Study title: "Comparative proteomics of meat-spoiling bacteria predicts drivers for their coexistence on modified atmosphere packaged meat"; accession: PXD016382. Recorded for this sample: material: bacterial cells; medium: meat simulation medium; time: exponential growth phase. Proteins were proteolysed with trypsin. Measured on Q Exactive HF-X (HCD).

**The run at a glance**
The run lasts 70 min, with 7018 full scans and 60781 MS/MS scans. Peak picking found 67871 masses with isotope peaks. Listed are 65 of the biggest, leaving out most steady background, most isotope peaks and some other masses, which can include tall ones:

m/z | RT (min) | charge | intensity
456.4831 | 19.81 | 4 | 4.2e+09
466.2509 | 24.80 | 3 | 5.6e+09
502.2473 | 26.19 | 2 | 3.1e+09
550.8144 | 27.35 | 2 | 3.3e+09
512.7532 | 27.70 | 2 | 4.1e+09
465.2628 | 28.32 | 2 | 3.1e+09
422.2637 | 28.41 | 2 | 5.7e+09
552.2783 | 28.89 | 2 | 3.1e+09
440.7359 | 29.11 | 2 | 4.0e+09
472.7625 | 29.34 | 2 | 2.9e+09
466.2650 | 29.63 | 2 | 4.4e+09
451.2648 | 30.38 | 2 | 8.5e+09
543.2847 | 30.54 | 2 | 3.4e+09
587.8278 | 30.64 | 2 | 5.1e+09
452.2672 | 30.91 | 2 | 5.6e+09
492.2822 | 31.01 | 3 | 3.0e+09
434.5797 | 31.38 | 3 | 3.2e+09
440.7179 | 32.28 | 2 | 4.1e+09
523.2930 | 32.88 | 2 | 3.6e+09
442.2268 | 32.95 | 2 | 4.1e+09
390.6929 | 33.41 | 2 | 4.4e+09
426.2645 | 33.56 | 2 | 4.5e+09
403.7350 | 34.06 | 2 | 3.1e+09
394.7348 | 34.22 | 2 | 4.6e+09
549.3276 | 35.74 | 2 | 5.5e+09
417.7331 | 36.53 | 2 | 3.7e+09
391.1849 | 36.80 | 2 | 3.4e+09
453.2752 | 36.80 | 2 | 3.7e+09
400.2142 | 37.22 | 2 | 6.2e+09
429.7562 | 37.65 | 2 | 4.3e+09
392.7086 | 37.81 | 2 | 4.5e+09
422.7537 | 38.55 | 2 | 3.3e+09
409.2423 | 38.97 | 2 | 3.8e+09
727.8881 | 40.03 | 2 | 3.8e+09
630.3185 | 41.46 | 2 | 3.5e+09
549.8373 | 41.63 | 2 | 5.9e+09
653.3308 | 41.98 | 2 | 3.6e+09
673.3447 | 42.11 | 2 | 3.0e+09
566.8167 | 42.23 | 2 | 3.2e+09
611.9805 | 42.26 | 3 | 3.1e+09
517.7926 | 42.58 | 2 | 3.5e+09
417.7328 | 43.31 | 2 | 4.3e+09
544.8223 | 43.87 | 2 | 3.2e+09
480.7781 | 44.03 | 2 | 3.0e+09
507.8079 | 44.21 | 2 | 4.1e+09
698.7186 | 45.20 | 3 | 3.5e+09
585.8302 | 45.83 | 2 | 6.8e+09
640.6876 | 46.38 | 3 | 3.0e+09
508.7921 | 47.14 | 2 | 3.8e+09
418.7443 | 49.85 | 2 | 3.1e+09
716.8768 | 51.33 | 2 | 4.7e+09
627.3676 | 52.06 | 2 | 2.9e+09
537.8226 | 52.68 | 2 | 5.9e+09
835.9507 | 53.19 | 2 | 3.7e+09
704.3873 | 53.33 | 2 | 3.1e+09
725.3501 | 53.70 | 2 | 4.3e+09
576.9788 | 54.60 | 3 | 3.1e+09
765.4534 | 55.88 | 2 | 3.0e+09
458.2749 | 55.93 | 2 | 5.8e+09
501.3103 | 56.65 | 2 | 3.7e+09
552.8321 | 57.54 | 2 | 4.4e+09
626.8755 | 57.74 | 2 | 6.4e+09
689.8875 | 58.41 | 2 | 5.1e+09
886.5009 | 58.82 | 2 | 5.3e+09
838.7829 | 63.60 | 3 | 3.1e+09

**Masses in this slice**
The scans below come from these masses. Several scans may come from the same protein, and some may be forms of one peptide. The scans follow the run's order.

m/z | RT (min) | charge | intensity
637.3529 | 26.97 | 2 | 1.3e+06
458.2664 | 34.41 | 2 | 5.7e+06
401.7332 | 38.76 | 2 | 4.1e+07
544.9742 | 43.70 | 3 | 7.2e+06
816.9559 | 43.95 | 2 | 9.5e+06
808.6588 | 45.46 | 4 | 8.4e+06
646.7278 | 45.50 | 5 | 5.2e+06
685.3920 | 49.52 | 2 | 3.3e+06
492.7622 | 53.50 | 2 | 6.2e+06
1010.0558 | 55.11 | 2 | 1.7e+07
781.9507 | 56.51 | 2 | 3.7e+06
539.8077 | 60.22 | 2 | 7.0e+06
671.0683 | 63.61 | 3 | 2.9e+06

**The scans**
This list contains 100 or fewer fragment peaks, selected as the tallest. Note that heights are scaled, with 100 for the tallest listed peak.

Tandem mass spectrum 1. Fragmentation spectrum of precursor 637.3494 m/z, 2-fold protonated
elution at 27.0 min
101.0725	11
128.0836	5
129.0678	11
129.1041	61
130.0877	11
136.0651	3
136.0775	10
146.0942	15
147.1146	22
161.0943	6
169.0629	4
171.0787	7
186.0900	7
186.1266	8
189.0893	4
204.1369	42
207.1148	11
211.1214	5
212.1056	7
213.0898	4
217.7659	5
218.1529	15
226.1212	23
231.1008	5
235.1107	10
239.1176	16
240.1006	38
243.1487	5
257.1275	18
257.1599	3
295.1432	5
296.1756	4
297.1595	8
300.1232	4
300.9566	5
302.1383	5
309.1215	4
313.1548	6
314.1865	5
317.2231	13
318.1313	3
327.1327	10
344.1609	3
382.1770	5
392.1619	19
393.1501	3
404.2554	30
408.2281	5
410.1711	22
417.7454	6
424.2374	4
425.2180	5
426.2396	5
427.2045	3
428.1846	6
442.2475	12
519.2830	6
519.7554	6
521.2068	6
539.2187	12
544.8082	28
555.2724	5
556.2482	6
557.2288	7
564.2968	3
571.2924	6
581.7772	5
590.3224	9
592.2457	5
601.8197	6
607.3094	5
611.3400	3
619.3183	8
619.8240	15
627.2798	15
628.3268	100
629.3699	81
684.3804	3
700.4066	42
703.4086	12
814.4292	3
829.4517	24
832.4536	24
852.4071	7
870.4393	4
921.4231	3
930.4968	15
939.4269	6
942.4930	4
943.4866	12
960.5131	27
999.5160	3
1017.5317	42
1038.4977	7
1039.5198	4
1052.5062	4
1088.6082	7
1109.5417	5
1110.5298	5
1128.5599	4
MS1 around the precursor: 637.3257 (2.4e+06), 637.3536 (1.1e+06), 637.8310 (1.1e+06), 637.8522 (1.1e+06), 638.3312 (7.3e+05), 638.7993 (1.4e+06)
Proposed peptide: ANKQELADSVAK
Match confidence: 75%
Peaks accounted for: 101.0725 (Imm-Q), 129.1041 (y1-18), 130.0877 (y1-17), 147.1146 (y1), 169.0629 (b2-17), 186.0900 (b2), 218.1529 (y2), 296.1756 (b3-18), 297.1595 (b3-17), 302.1383 (int(DSV)), 314.1865 (b3), 317.2231 (y3), 404.2554 (y4), 424.2374 (b4-18), 425.2180 (b4-17), 442.2475 (b4), 519.2830 (y5), 544.8082 (y10(2+)), 564.2968 (b11(2+)), 571.2924 (b5), 590.3224 (y6), 684.3804 (b6), 703.4086 (y7), 832.4536 (y8), 870.4393 (b8), 942.4930 (y9-18), 943.4866 (y9-17), 960.5131 (y9), 1039.5198 (b10-17), 1088.6082 (y10)

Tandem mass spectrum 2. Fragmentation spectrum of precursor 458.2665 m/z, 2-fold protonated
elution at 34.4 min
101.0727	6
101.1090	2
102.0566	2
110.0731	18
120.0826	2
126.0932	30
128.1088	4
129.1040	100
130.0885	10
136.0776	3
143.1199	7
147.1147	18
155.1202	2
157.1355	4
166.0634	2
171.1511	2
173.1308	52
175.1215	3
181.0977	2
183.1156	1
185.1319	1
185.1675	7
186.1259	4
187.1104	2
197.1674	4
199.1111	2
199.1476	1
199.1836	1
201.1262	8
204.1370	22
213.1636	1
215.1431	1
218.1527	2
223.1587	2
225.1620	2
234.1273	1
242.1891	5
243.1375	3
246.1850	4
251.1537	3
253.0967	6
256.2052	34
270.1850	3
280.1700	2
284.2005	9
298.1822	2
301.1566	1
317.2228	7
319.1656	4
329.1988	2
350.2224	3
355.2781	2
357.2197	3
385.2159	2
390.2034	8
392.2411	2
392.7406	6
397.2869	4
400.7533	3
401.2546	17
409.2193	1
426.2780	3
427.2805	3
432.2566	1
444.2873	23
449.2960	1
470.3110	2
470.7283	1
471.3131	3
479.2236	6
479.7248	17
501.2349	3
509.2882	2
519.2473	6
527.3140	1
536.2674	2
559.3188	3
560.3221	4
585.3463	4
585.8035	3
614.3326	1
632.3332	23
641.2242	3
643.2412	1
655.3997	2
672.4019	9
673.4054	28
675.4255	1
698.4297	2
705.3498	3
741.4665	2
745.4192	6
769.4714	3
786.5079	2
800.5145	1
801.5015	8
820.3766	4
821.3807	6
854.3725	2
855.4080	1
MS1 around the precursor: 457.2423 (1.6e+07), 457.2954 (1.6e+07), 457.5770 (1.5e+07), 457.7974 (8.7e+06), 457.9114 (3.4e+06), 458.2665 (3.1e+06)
Proposed peptide: VALIEENK
Match confidence: 98%
Protein: NAD(P)/FAD-dependent oxidoreductase (KIJ07_07205, A0ABS7V470)
Peaks accounted for: 101.1090 (Imm-K), 102.0566 (Imm-E), 129.1040 (y1-18), 130.0885 (y1-17), 143.1199 (a2), 147.1147 (y1), 256.2052 (a3), 284.2005 (b3), 390.2034 (y3), 397.2869 (b4), 501.2349 (y4-18), 519.2473 (y4), 632.3332 (y5), 745.4192 (y6)
Probably co-isolated: IKLDPTVK, 2+, precursor 457.30. Ions: 242.1891 (b2), 246.1850 (y2), 355.2781 (b3), 444.2873 (y4), 559.3188 (y5), 672.4019 (y6)

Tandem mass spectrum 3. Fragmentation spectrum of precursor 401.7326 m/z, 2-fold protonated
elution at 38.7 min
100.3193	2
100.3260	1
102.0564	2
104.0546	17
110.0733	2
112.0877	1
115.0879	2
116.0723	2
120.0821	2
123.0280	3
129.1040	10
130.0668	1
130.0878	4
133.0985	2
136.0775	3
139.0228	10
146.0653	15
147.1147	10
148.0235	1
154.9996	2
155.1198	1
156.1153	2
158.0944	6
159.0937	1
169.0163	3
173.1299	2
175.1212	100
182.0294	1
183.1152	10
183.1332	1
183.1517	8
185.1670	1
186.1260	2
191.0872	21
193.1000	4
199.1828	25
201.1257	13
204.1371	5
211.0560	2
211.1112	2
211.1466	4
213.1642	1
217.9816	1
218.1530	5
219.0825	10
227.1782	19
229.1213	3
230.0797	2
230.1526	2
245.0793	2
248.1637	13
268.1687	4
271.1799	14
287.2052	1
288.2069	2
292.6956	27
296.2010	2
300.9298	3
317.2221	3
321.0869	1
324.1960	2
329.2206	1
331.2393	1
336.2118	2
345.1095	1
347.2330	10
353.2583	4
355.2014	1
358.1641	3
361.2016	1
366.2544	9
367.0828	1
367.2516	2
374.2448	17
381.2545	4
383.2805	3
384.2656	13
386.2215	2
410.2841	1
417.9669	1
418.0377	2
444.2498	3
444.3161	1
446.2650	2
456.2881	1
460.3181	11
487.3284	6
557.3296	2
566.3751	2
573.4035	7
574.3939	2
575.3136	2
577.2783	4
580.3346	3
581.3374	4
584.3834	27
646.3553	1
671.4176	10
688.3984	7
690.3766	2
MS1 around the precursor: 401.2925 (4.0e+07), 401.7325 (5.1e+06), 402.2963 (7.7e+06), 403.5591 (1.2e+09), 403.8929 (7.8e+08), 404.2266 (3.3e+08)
Proposed peptide: MSPIGIGK
Match confidence: 99%
Protein: Threonylcarbamoyl-AMP synthase (KII88_08925, A0AB35G1F5)
Peaks accounted for: 104.0546 (Imm-M), 129.1040 (y1-18), 130.0878 (y1-17), 147.1147 (y1), 186.1260 (y2-18), 191.0872 (a2), 204.1371 (y2), 219.0825 (b2), 268.1687 (int(PIG)), 292.6956 (y6(2+)), 317.2221 (y3), 336.2118 (y7(2+)), 355.2014 (int(SPIG)), 374.2448 (y4), 381.2545 (int(PIGI)), 487.3284 (y5), 584.3834 (y6), 671.4176 (y7)
Probably co-isolated: KVTDLAEEVAK, 3+, precursor 401.56. Ions: 218.1530 (y2), 329.2206 (b3), 444.2498 (b4), 446.2650 (y4), 575.3136 (y5)

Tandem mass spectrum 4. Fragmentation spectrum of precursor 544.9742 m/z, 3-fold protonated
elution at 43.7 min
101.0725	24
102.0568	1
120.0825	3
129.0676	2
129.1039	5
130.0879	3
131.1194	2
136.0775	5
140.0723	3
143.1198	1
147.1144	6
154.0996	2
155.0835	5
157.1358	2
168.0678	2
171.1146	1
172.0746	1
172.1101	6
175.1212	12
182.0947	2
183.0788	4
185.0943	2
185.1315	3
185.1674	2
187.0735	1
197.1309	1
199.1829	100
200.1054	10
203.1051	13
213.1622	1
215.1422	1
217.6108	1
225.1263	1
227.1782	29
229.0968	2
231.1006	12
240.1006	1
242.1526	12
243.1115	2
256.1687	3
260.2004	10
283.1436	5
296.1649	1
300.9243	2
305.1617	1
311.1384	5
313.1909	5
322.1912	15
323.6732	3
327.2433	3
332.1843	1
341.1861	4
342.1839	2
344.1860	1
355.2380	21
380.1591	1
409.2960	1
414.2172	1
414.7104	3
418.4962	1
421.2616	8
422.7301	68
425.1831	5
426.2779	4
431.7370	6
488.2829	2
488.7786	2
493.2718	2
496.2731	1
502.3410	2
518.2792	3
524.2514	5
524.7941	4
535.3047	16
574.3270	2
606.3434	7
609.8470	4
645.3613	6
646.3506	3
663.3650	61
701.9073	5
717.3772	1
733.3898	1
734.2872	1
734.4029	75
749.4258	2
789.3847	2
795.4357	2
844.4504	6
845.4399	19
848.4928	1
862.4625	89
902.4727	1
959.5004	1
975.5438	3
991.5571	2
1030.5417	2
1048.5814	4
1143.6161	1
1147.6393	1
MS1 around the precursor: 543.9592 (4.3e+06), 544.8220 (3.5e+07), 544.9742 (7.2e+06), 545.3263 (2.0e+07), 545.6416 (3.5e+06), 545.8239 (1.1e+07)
Proposed peptide: TEIAAVGPVKEYDLK
Match confidence: 90%
Protein: Gluconate:H+ symporter (KII88_07020, A0AB35FZY7)
Peaks accounted for: 102.0568 (Imm-E), 129.1039 (y1-18), 130.0879 (y1-17), 136.0775 (Imm-Y), 147.1144 (y1), 203.1051 (a2), 231.1006 (b2), 260.2004 (y2), 344.1860 (b3), 524.7941 (y9(2+)), 574.3270 (y10(2+)), 609.8470 (y11(2+)), 645.3613 (y12(2+)), 701.9073 (y13(2+)), 795.4357 (y6), 991.5571 (y8), 1048.5814 (y9), 1147.6393 (y10)
Probably co-isolated: LIQAGANVFR, 2+, precursor 544.82. Ions: 175.1212 (y1), 227.1782 (b2), 322.1912 (y2), 355.2380 (b3), 421.2616 (y3), 426.2779 (b4), 535.3047 (y4), 606.3434 (y5), 663.3650 (y6), 734.4029 (y7), 862.4625 (y8), 975.5438 (y9)

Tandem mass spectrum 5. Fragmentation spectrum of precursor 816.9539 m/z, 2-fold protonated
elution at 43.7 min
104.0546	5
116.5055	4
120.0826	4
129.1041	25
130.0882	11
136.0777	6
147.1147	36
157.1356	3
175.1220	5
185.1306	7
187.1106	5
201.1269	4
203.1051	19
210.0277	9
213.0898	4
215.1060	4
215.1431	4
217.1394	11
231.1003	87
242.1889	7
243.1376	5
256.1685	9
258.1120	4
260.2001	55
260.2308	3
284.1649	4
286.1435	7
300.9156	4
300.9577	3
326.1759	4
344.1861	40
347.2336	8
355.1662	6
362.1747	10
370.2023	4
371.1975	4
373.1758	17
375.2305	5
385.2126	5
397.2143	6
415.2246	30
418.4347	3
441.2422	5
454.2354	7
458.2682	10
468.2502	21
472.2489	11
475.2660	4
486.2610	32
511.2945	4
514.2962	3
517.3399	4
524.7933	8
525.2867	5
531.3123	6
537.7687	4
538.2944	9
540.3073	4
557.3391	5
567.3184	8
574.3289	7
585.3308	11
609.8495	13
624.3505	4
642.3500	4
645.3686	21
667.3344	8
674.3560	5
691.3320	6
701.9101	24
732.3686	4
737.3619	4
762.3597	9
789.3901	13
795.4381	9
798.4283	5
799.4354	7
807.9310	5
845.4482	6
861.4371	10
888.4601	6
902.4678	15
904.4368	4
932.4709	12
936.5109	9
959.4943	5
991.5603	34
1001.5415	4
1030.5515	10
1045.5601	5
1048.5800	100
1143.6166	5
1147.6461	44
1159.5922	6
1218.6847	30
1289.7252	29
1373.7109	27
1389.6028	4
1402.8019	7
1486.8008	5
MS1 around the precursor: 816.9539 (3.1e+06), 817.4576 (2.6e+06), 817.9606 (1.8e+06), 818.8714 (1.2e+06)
The same neutral mass as scan 4, in a different charge state and at about the same time. Recurring here: scan 4's y8, y9, y9(2+), y10, y10(2+), y11(2+), y12(2+) and y13(2+).
Proposed peptide: TEIAAVGPVKEYDLK
Match confidence: 99%
Protein: Gluconate:H+ symporter (KII88_07020, A0AB35FZY7)
Peaks accounted for: 129.1041 (y1-18), 130.0882 (y1-17), 136.0777 (Imm-Y), 147.1147 (y1), 157.1356 (int(IA-28)), 185.1306 (int(IA)), 203.1051 (a2), 213.0898 (b2-18), 215.1431 (int(EI-28)), 231.1003 (b2), 242.1889 (y2-18), 243.1376 (int(EI)), 256.1685 (int(IAA)), 260.2001 (y2), 326.1759 (b3-18), 344.1861 (b3), 375.2305 (y3), 385.2126 (int(EIAA)), 397.2143 (b4-18), 415.2246 (b4), 458.2682 (a5), 468.2502 (b5-18), 486.2610 (b5), 524.7933 (y9(2+)), 538.2944 (y4), 557.3391 (a6), 567.3184 (b6-18), 574.3289 (y10(2+)), 585.3308 (b6), 609.8495 (y11(2+)), 624.3505 (b7-18), 642.3500 (b7), 645.3686 (y12(2+)), 667.3344 (y5), 701.9101 (y13(2+)), 732.3686 (int(PVKEYD)), 795.4381 (y6), 991.5603 (y8), 1048.5800 (y9), 1147.6461 (y10), 1218.6847 (y11), 1289.7252 (y12), 1373.7109 (b13), 1402.8019 (y13), 1486.8008 (b14)

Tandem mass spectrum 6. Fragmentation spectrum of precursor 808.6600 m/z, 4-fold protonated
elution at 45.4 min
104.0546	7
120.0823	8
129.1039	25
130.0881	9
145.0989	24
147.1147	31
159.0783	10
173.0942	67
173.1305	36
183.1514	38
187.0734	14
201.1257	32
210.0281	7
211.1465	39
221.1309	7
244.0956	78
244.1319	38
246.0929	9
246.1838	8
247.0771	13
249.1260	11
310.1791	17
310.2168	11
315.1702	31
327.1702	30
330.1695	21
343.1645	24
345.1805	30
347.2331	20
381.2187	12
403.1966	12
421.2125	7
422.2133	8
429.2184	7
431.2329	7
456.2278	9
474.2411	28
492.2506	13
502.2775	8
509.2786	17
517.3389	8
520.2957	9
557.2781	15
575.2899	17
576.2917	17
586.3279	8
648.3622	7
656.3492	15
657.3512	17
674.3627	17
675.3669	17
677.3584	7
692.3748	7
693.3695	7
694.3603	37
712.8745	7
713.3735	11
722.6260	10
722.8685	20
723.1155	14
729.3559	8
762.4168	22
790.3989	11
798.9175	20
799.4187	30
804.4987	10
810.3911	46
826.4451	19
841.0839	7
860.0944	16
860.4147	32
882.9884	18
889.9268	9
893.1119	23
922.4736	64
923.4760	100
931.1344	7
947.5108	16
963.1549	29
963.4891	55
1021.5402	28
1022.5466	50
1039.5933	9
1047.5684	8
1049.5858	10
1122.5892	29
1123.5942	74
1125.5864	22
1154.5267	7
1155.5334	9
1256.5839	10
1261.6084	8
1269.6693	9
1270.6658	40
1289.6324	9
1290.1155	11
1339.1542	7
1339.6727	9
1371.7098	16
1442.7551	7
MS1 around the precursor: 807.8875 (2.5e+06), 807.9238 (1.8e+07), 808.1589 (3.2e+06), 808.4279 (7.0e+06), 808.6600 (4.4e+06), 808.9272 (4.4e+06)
Proposed peptide: DAGVPIVGPSANTSGKPSPTTAQHVWHDMSGK as its M+2 isotope
Match confidence: 75%
Close rivals: DAGVPIVGPSAN(deam)TSGKPSPTTAQHVWHDMSGK as its M+1 isotope, 10%
A deamidated peptide is hard to tell from a heavier isotope of the unmodified one.
Protein: Threonylcarbamoyl-AMP synthase (KII88_08925, A0AB35G1F5)
Peaks accounted for, assuming the first: 104.0546 (Imm-M), 129.1039 (y1-18), 130.0881 (y1-17), 147.1147 (y1), 159.0783 (a2), 187.0734 (b2), 244.0956 (b3), 315.1702 (a4), 343.1645 (b4), 422.2133 (y4), 841.0839 (y24(3+)), 860.0944 (y25(3+)), 889.9268 (y16(2+)), 893.1119 (y26(3+)), 963.1549 (y28(3+)), 963.4891 (y28(3+) M+1), 1269.6693 (b26-18(2+)), 1289.6324 (y25(2+)), 1339.1542 (y26(2+))

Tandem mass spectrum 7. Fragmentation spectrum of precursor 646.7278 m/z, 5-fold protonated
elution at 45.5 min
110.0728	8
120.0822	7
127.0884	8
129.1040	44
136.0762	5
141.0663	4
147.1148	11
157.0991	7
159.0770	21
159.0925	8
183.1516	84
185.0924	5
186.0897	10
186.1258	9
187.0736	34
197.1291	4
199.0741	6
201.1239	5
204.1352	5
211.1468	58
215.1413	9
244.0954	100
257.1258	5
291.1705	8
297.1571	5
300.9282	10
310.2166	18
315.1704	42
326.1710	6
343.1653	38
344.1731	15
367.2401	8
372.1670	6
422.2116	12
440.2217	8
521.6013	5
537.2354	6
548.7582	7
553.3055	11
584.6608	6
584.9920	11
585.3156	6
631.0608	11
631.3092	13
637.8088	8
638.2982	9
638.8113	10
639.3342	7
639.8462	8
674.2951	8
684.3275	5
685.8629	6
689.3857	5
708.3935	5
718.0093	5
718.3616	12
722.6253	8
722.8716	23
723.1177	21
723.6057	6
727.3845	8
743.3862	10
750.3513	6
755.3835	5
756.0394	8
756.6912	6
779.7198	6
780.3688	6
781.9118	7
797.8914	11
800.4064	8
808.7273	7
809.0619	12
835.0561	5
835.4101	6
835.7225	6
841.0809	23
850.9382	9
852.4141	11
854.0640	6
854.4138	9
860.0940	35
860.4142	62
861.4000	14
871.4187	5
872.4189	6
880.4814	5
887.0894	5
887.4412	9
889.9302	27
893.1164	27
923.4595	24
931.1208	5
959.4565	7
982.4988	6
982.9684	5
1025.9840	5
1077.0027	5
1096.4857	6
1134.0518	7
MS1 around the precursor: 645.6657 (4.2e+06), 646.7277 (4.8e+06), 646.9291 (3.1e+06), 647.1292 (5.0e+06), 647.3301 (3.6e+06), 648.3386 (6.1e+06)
Proposed peptide: DAGVPIVGPSANTSGKPSPTTAQHVWHDMSGK
Match confidence: 99%
Protein: Threonylcarbamoyl-AMP synthase (KII88_08925, A0AB35G1F5)
Peaks accounted for: 110.0728 (Imm-H), 129.1040 (y1-18), 147.1148 (y1), 159.0770 (a2), 159.0925 (Imm-W), 186.1258 (y2-18), 187.0736 (b2), 204.1352 (y2), 244.0954 (b3), 291.1705 (y3), 310.2166 (int(VPI)), 315.1704 (a4), 343.1653 (b4), 367.2401 (int(GVPI)), 422.2116 (y4), 440.2217 (b5), 537.2354 (y5), 548.7582 (y9(2+)), 553.3055 (b6), 674.2951 (y6), 684.3275 (y19(3+)), 718.0093 (y20(3+)), 756.0394 (y21(3+)), 779.7198 (y22(3+)), 797.8914 (y14(2+)), 808.7273 (y23(3+)), 809.0619 (y23(3+) M+1), 841.0809 (y24(3+)), 860.0940 (y25(3+)), 889.9302 (y16(2+)), 893.1164 (y26(3+)), 959.4565 (y8), 982.4988 (y18(2+)), 1025.9840 (y19(2+))

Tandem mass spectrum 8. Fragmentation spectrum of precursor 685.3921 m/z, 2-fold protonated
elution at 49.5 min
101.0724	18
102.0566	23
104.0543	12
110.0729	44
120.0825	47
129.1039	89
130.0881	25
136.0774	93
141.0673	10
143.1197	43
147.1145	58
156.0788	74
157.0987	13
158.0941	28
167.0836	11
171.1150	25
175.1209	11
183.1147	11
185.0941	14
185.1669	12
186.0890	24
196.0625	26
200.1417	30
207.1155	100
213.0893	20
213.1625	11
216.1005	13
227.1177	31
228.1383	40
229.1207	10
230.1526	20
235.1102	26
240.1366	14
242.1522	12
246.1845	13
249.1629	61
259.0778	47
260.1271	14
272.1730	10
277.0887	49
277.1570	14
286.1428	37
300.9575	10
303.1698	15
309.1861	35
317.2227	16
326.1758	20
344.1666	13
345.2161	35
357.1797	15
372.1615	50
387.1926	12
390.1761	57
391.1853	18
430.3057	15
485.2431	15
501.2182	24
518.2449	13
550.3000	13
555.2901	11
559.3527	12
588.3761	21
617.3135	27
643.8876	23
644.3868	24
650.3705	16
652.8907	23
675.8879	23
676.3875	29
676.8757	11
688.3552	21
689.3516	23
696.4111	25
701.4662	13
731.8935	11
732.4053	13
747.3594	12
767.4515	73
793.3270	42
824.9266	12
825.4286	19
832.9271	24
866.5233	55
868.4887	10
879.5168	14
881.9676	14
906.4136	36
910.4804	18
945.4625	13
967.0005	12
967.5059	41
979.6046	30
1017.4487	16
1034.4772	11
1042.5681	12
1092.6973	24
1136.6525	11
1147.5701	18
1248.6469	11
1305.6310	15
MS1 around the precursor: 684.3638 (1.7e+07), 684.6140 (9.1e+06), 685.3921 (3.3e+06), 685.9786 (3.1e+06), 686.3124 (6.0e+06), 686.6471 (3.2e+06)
Proposed peptide: none found

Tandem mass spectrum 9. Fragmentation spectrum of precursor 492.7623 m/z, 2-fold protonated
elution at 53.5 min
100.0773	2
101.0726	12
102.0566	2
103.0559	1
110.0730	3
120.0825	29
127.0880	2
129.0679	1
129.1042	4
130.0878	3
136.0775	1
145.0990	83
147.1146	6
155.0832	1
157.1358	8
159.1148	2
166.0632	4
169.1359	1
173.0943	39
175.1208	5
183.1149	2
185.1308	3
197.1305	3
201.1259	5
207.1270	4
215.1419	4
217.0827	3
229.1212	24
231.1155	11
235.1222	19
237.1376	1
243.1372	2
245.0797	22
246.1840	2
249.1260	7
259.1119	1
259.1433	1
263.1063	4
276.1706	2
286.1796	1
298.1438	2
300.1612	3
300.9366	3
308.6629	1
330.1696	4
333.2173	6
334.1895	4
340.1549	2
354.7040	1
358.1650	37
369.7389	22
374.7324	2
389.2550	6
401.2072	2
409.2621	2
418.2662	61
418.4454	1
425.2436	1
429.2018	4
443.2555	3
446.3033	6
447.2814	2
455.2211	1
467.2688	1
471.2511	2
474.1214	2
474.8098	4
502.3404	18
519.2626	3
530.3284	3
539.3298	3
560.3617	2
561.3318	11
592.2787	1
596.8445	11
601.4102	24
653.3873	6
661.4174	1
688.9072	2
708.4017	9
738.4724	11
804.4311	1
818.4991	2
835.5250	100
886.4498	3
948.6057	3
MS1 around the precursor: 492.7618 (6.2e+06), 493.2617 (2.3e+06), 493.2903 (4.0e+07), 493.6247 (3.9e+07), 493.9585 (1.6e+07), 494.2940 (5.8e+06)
Proposed peptide: EFFDLSVK
Match confidence: 90%
Protein: Gluconate:H+ symporter (KII88_07020, A0AB35FZY7)
Peaks accounted for: 102.0566 (a1), 120.0825 (Imm-F), 129.1042 (y1-18), 130.0878 (y1-17), 147.1146 (y1), 215.1419 (y4-17(2+)), 246.1840 (y2), 249.1260 (a2), 259.1119 (b2-18), 333.2173 (y3), 354.7040 (y6(2+)), 446.3033 (y4), 561.3318 (y5), 708.4017 (y6)

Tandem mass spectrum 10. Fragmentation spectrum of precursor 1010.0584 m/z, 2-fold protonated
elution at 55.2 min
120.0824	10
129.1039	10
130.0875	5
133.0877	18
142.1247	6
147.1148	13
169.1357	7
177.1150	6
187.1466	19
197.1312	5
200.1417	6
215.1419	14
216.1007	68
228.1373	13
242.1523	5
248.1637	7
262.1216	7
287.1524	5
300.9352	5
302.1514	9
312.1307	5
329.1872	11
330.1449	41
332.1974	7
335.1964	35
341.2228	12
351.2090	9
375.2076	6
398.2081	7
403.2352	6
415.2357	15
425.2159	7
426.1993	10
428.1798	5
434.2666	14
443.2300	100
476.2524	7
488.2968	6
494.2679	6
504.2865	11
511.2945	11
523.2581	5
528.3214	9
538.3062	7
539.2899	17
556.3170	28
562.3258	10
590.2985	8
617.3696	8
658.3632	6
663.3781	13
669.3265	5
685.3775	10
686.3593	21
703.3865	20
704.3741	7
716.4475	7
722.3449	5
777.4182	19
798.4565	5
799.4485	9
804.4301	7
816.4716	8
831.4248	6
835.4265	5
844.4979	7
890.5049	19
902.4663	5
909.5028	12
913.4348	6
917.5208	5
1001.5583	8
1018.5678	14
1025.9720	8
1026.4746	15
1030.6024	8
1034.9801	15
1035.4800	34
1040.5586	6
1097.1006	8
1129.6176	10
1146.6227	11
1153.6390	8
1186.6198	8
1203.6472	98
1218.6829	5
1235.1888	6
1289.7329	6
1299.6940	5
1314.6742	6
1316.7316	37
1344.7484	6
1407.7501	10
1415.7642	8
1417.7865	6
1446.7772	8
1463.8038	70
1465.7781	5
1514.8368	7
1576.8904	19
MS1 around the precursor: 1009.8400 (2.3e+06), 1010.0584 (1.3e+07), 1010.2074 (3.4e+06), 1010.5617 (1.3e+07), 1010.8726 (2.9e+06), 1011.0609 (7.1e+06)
Proposed peptide: NTNLIFIGQQLNTQVSTK
Match confidence: 99%
Protein: LysM peptidoglycan-binding domain-containing protein (KII88_01485, A0AB35FXG4)
Peaks accounted for: 120.0824 (Imm-F), 129.1039 (y1-18), 130.0875 (y1-17), 147.1148 (y1), 200.1417 (int(NL-28)), 216.1007 (b2), 228.1373 (int(NL)), 242.1523 (int(QL)), 248.1637 (y2), 302.1514 (a3), 312.1307 (b3-18), 329.1872 (int(TNL)), 330.1449 (b3), 335.1964 (y3), 341.2228 (int(NLI)), 415.2357 (a4), 425.2159 (b4-18), 426.1993 (b4-17), 434.2666 (y4), 443.2300 (b4), 488.2968 (int(NLIF)), 528.3214 (a5), 538.3062 (b5-18), 539.2899 (b5-17), 556.3170 (b5), 562.3258 (y5), 663.3781 (y6), 685.3775 (b6-18), 686.3593 (b6-17), 703.3865 (b6), 777.4182 (y7), 798.4565 (b7-18), 799.4485 (b7-17), 816.4716 (b7), 890.5049 (y8), 1001.5583 (b9), 1018.5678 (y9), 1129.6176 (b10), 1146.6227 (y10), 1186.6198 (y11-17), 1203.6472 (y11), 1316.7316 (y12), 1446.7772 (y13-17), 1463.8038 (y13), 1576.8904 (y14)

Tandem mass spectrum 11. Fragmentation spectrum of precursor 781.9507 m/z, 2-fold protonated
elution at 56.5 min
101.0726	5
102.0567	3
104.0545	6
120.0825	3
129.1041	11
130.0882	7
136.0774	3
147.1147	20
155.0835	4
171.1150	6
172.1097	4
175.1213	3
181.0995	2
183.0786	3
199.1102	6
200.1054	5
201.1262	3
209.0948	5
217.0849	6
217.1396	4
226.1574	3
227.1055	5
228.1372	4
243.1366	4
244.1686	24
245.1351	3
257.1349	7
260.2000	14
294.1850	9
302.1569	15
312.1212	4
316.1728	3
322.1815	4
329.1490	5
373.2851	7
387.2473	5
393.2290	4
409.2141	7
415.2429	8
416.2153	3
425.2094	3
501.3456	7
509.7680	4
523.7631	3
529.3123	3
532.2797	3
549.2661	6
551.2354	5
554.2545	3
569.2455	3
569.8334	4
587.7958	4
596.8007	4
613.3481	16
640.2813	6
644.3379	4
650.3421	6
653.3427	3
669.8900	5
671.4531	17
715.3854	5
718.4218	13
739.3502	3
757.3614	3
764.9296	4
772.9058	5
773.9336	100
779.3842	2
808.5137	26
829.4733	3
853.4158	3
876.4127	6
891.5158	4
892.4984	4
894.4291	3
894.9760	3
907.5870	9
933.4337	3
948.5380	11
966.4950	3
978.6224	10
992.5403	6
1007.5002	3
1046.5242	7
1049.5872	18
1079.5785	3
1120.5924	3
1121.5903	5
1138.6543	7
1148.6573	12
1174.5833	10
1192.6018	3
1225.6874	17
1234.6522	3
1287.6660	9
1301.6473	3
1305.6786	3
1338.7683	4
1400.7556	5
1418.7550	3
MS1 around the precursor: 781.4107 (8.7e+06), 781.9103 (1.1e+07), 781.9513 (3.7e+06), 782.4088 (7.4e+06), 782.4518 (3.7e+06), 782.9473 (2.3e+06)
Proposed peptide: VAMIVTGGLQTVAFR
Match confidence: 90%
Protein: Threonylcarbamoyl-AMP synthase (KII88_08925, A0AB35G1F5)
Peaks accounted for: 101.0726 (Imm-Q), 104.0545 (Imm-M), 120.0825 (Imm-F), 171.1150 (b2), 175.1213 (y1), 302.1569 (b3), 387.2473 (a4), 393.2290 (y3), 415.2429 (b4), 891.5158 (y8), 948.5380 (y9), 1049.5872 (y10), 1148.6573 (y11)

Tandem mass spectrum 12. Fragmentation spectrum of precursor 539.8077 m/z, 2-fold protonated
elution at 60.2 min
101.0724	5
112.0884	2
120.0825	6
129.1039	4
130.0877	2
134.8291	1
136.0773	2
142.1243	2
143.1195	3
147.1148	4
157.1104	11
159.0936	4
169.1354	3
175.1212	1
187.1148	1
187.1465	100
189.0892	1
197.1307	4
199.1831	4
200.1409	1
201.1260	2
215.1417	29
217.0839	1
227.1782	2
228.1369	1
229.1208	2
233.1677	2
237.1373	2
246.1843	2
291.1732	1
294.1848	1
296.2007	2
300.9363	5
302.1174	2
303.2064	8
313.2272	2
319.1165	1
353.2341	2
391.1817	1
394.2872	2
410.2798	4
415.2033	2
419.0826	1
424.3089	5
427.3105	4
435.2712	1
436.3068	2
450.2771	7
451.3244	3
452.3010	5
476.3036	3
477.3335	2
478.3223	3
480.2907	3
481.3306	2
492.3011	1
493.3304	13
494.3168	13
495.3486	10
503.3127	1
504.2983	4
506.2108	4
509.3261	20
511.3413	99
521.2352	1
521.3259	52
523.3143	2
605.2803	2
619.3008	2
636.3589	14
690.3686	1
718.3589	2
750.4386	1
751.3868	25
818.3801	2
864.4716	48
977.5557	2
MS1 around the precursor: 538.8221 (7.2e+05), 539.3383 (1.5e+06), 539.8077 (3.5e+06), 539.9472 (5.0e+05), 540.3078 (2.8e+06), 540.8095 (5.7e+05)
Proposed peptide: TLIDWFGVK
Match confidence: 99%
Protein: Gluconate:H+ symporter (KII88_07020, A0AB35FZY7)
Peaks accounted for: 120.0825 (Imm-F), 129.1039 (y1-18), 130.0877 (y1-17), 147.1148 (y1), 159.0936 (Imm-W), 187.1465 (a2), 197.1307 (b2-18), 199.1831 (int(LI-28)), 201.1260 (int(ID-28)), 215.1417 (b2), 227.1782 (int(LI)), 229.1208 (int(ID)), 246.1843 (y2), 302.1174 (int(DW)), 303.2064 (y3), 391.1817 (int(WFG)), 415.2033 (int(IDW)), 450.2771 (y4), 506.2108 (int(DWFG)), 636.3589 (y5), 751.3868 (y6), 864.4716 (y7), 977.5557 (y8)

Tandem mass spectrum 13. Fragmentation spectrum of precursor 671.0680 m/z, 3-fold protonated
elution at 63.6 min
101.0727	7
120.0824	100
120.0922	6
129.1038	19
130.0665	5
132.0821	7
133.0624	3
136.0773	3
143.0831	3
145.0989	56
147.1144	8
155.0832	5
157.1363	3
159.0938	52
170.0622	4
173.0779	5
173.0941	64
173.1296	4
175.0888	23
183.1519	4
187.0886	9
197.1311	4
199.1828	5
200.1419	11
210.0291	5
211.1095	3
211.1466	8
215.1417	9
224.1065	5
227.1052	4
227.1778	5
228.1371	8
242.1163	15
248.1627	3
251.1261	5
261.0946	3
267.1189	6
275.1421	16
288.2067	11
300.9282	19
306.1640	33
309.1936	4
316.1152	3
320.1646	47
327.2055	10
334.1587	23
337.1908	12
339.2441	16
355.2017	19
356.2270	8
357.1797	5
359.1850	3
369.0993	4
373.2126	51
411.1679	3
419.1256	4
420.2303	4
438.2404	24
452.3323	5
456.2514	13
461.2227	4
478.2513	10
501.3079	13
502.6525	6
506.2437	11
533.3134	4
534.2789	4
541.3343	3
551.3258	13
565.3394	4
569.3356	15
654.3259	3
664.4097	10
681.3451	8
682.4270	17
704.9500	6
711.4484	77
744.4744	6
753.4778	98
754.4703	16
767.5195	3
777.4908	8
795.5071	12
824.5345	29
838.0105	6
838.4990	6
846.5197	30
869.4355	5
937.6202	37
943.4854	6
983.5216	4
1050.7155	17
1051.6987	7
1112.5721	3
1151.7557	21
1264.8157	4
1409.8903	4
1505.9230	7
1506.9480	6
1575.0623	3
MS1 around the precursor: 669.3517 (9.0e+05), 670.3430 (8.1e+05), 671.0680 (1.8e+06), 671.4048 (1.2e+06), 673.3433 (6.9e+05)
Proposed peptide: TAFWPGSLTIILPIKPEK
Match confidence: 99%
Protein: Threonylcarbamoyl-AMP synthase (KII88_08925, A0AB35G1F5)
Peaks accounted for: 120.0824 (Imm-F), 129.1038 (y1-18), 145.0989 (a2), 147.1144 (y1), 155.0832 (b2-18), 159.0938 (Imm-W), 173.0941 (b2), 183.1519 (int(LP-28)), 197.1311 (int(LT-18)), 199.1828 (int(II-28)), 211.1466 (int(LP)), 215.1417 (int(LT)), 224.1065 (int(PGS-18)), 227.1052 (int(PE)), 227.1778 (int(II)), 242.1163 (int(PGS)), 306.1640 (int(FW-28)), 320.1646 (b3), 334.1587 (int(FW)), 339.2441 (int(PIK)), 355.2017 (y3-18), 356.2270 (y6(2+)), 373.2126 (y3), 456.2514 (int(PGSLT)), 478.2513 (a4), 501.3079 (y4), 506.2437 (b4), 565.3394 (int(PIKPE)), 569.3356 (int(PGSLTI)), 704.9500 (y13(2+)), 711.4484 (y6), 744.4744 (y14-18(2+)), 753.4778 (y14(2+)), 824.5345 (y7), 838.0105 (y15-17(2+)), 846.5197 (y15(2+)), 937.6202 (y8), 943.4854 (b9-18), 1151.7557 (y10)

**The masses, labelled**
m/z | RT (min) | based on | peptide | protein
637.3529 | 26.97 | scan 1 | ANKQELADSVAK (uncertain) | -
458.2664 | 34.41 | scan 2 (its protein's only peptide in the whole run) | VALIEENK | NAD(P)/FAD-dependent oxidoreductase (A0ABS7V470) (rests on one peptide)
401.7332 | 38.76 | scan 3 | MSPIGIGK | Threonylcarbamoyl-AMP synthase (A0AB35G1F5)
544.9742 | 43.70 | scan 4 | TEIAAVGPVKEYDLK | Gluconate:H+ symporter (A0AB35FZY7)
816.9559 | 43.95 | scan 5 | TEIAAVGPVKEYDLK | Gluconate:H+ symporter (A0AB35FZY7)
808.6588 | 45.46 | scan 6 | DAGVPIVGPSANTSGKPSPTTAQHVWHDMSGK as its M+2 isotope (uncertain) | Threonylcarbamoyl-AMP synthase (A0AB35G1F5)
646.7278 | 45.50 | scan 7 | DAGVPIVGPSANTSGKPSPTTAQHVWHDMSGK | Threonylcarbamoyl-AMP synthase (A0AB35G1F5)
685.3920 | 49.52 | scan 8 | unknown | -
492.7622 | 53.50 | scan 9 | EFFDLSVK | Gluconate:H+ symporter (A0AB35FZY7)
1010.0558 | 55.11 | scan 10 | NTNLIFIGQQLNTQVSTK | LysM peptidoglycan-binding domain-containing protein (A0AB35FXG4)
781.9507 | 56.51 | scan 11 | VAMIVTGGLQTVAFR | Threonylcarbamoyl-AMP synthase (A0AB35G1F5)
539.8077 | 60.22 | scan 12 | TLIDWFGVK | Gluconate:H+ symporter (A0AB35FZY7)
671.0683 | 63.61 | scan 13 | TAFWPGSLTIILPIKPEK | Threonylcarbamoyl-AMP synthase (A0AB35G1F5)

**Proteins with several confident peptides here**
- Scans 3, 6, 7, 11 and 13: 4 peptides of Threonylcarbamoyl-AMP synthase (KII88_08925, A0AB35G1F5). These scans cover residues 84-116, 129-160 and 311-318 of its 335 residues.
- Scans 4, 5, 9 and 12: 3 peptides of Gluconate:H+ symporter (KII88_07020, A0AB35FZY7). These scans cover residues 89-97, 211-225 and 424-431 of its 460 residues.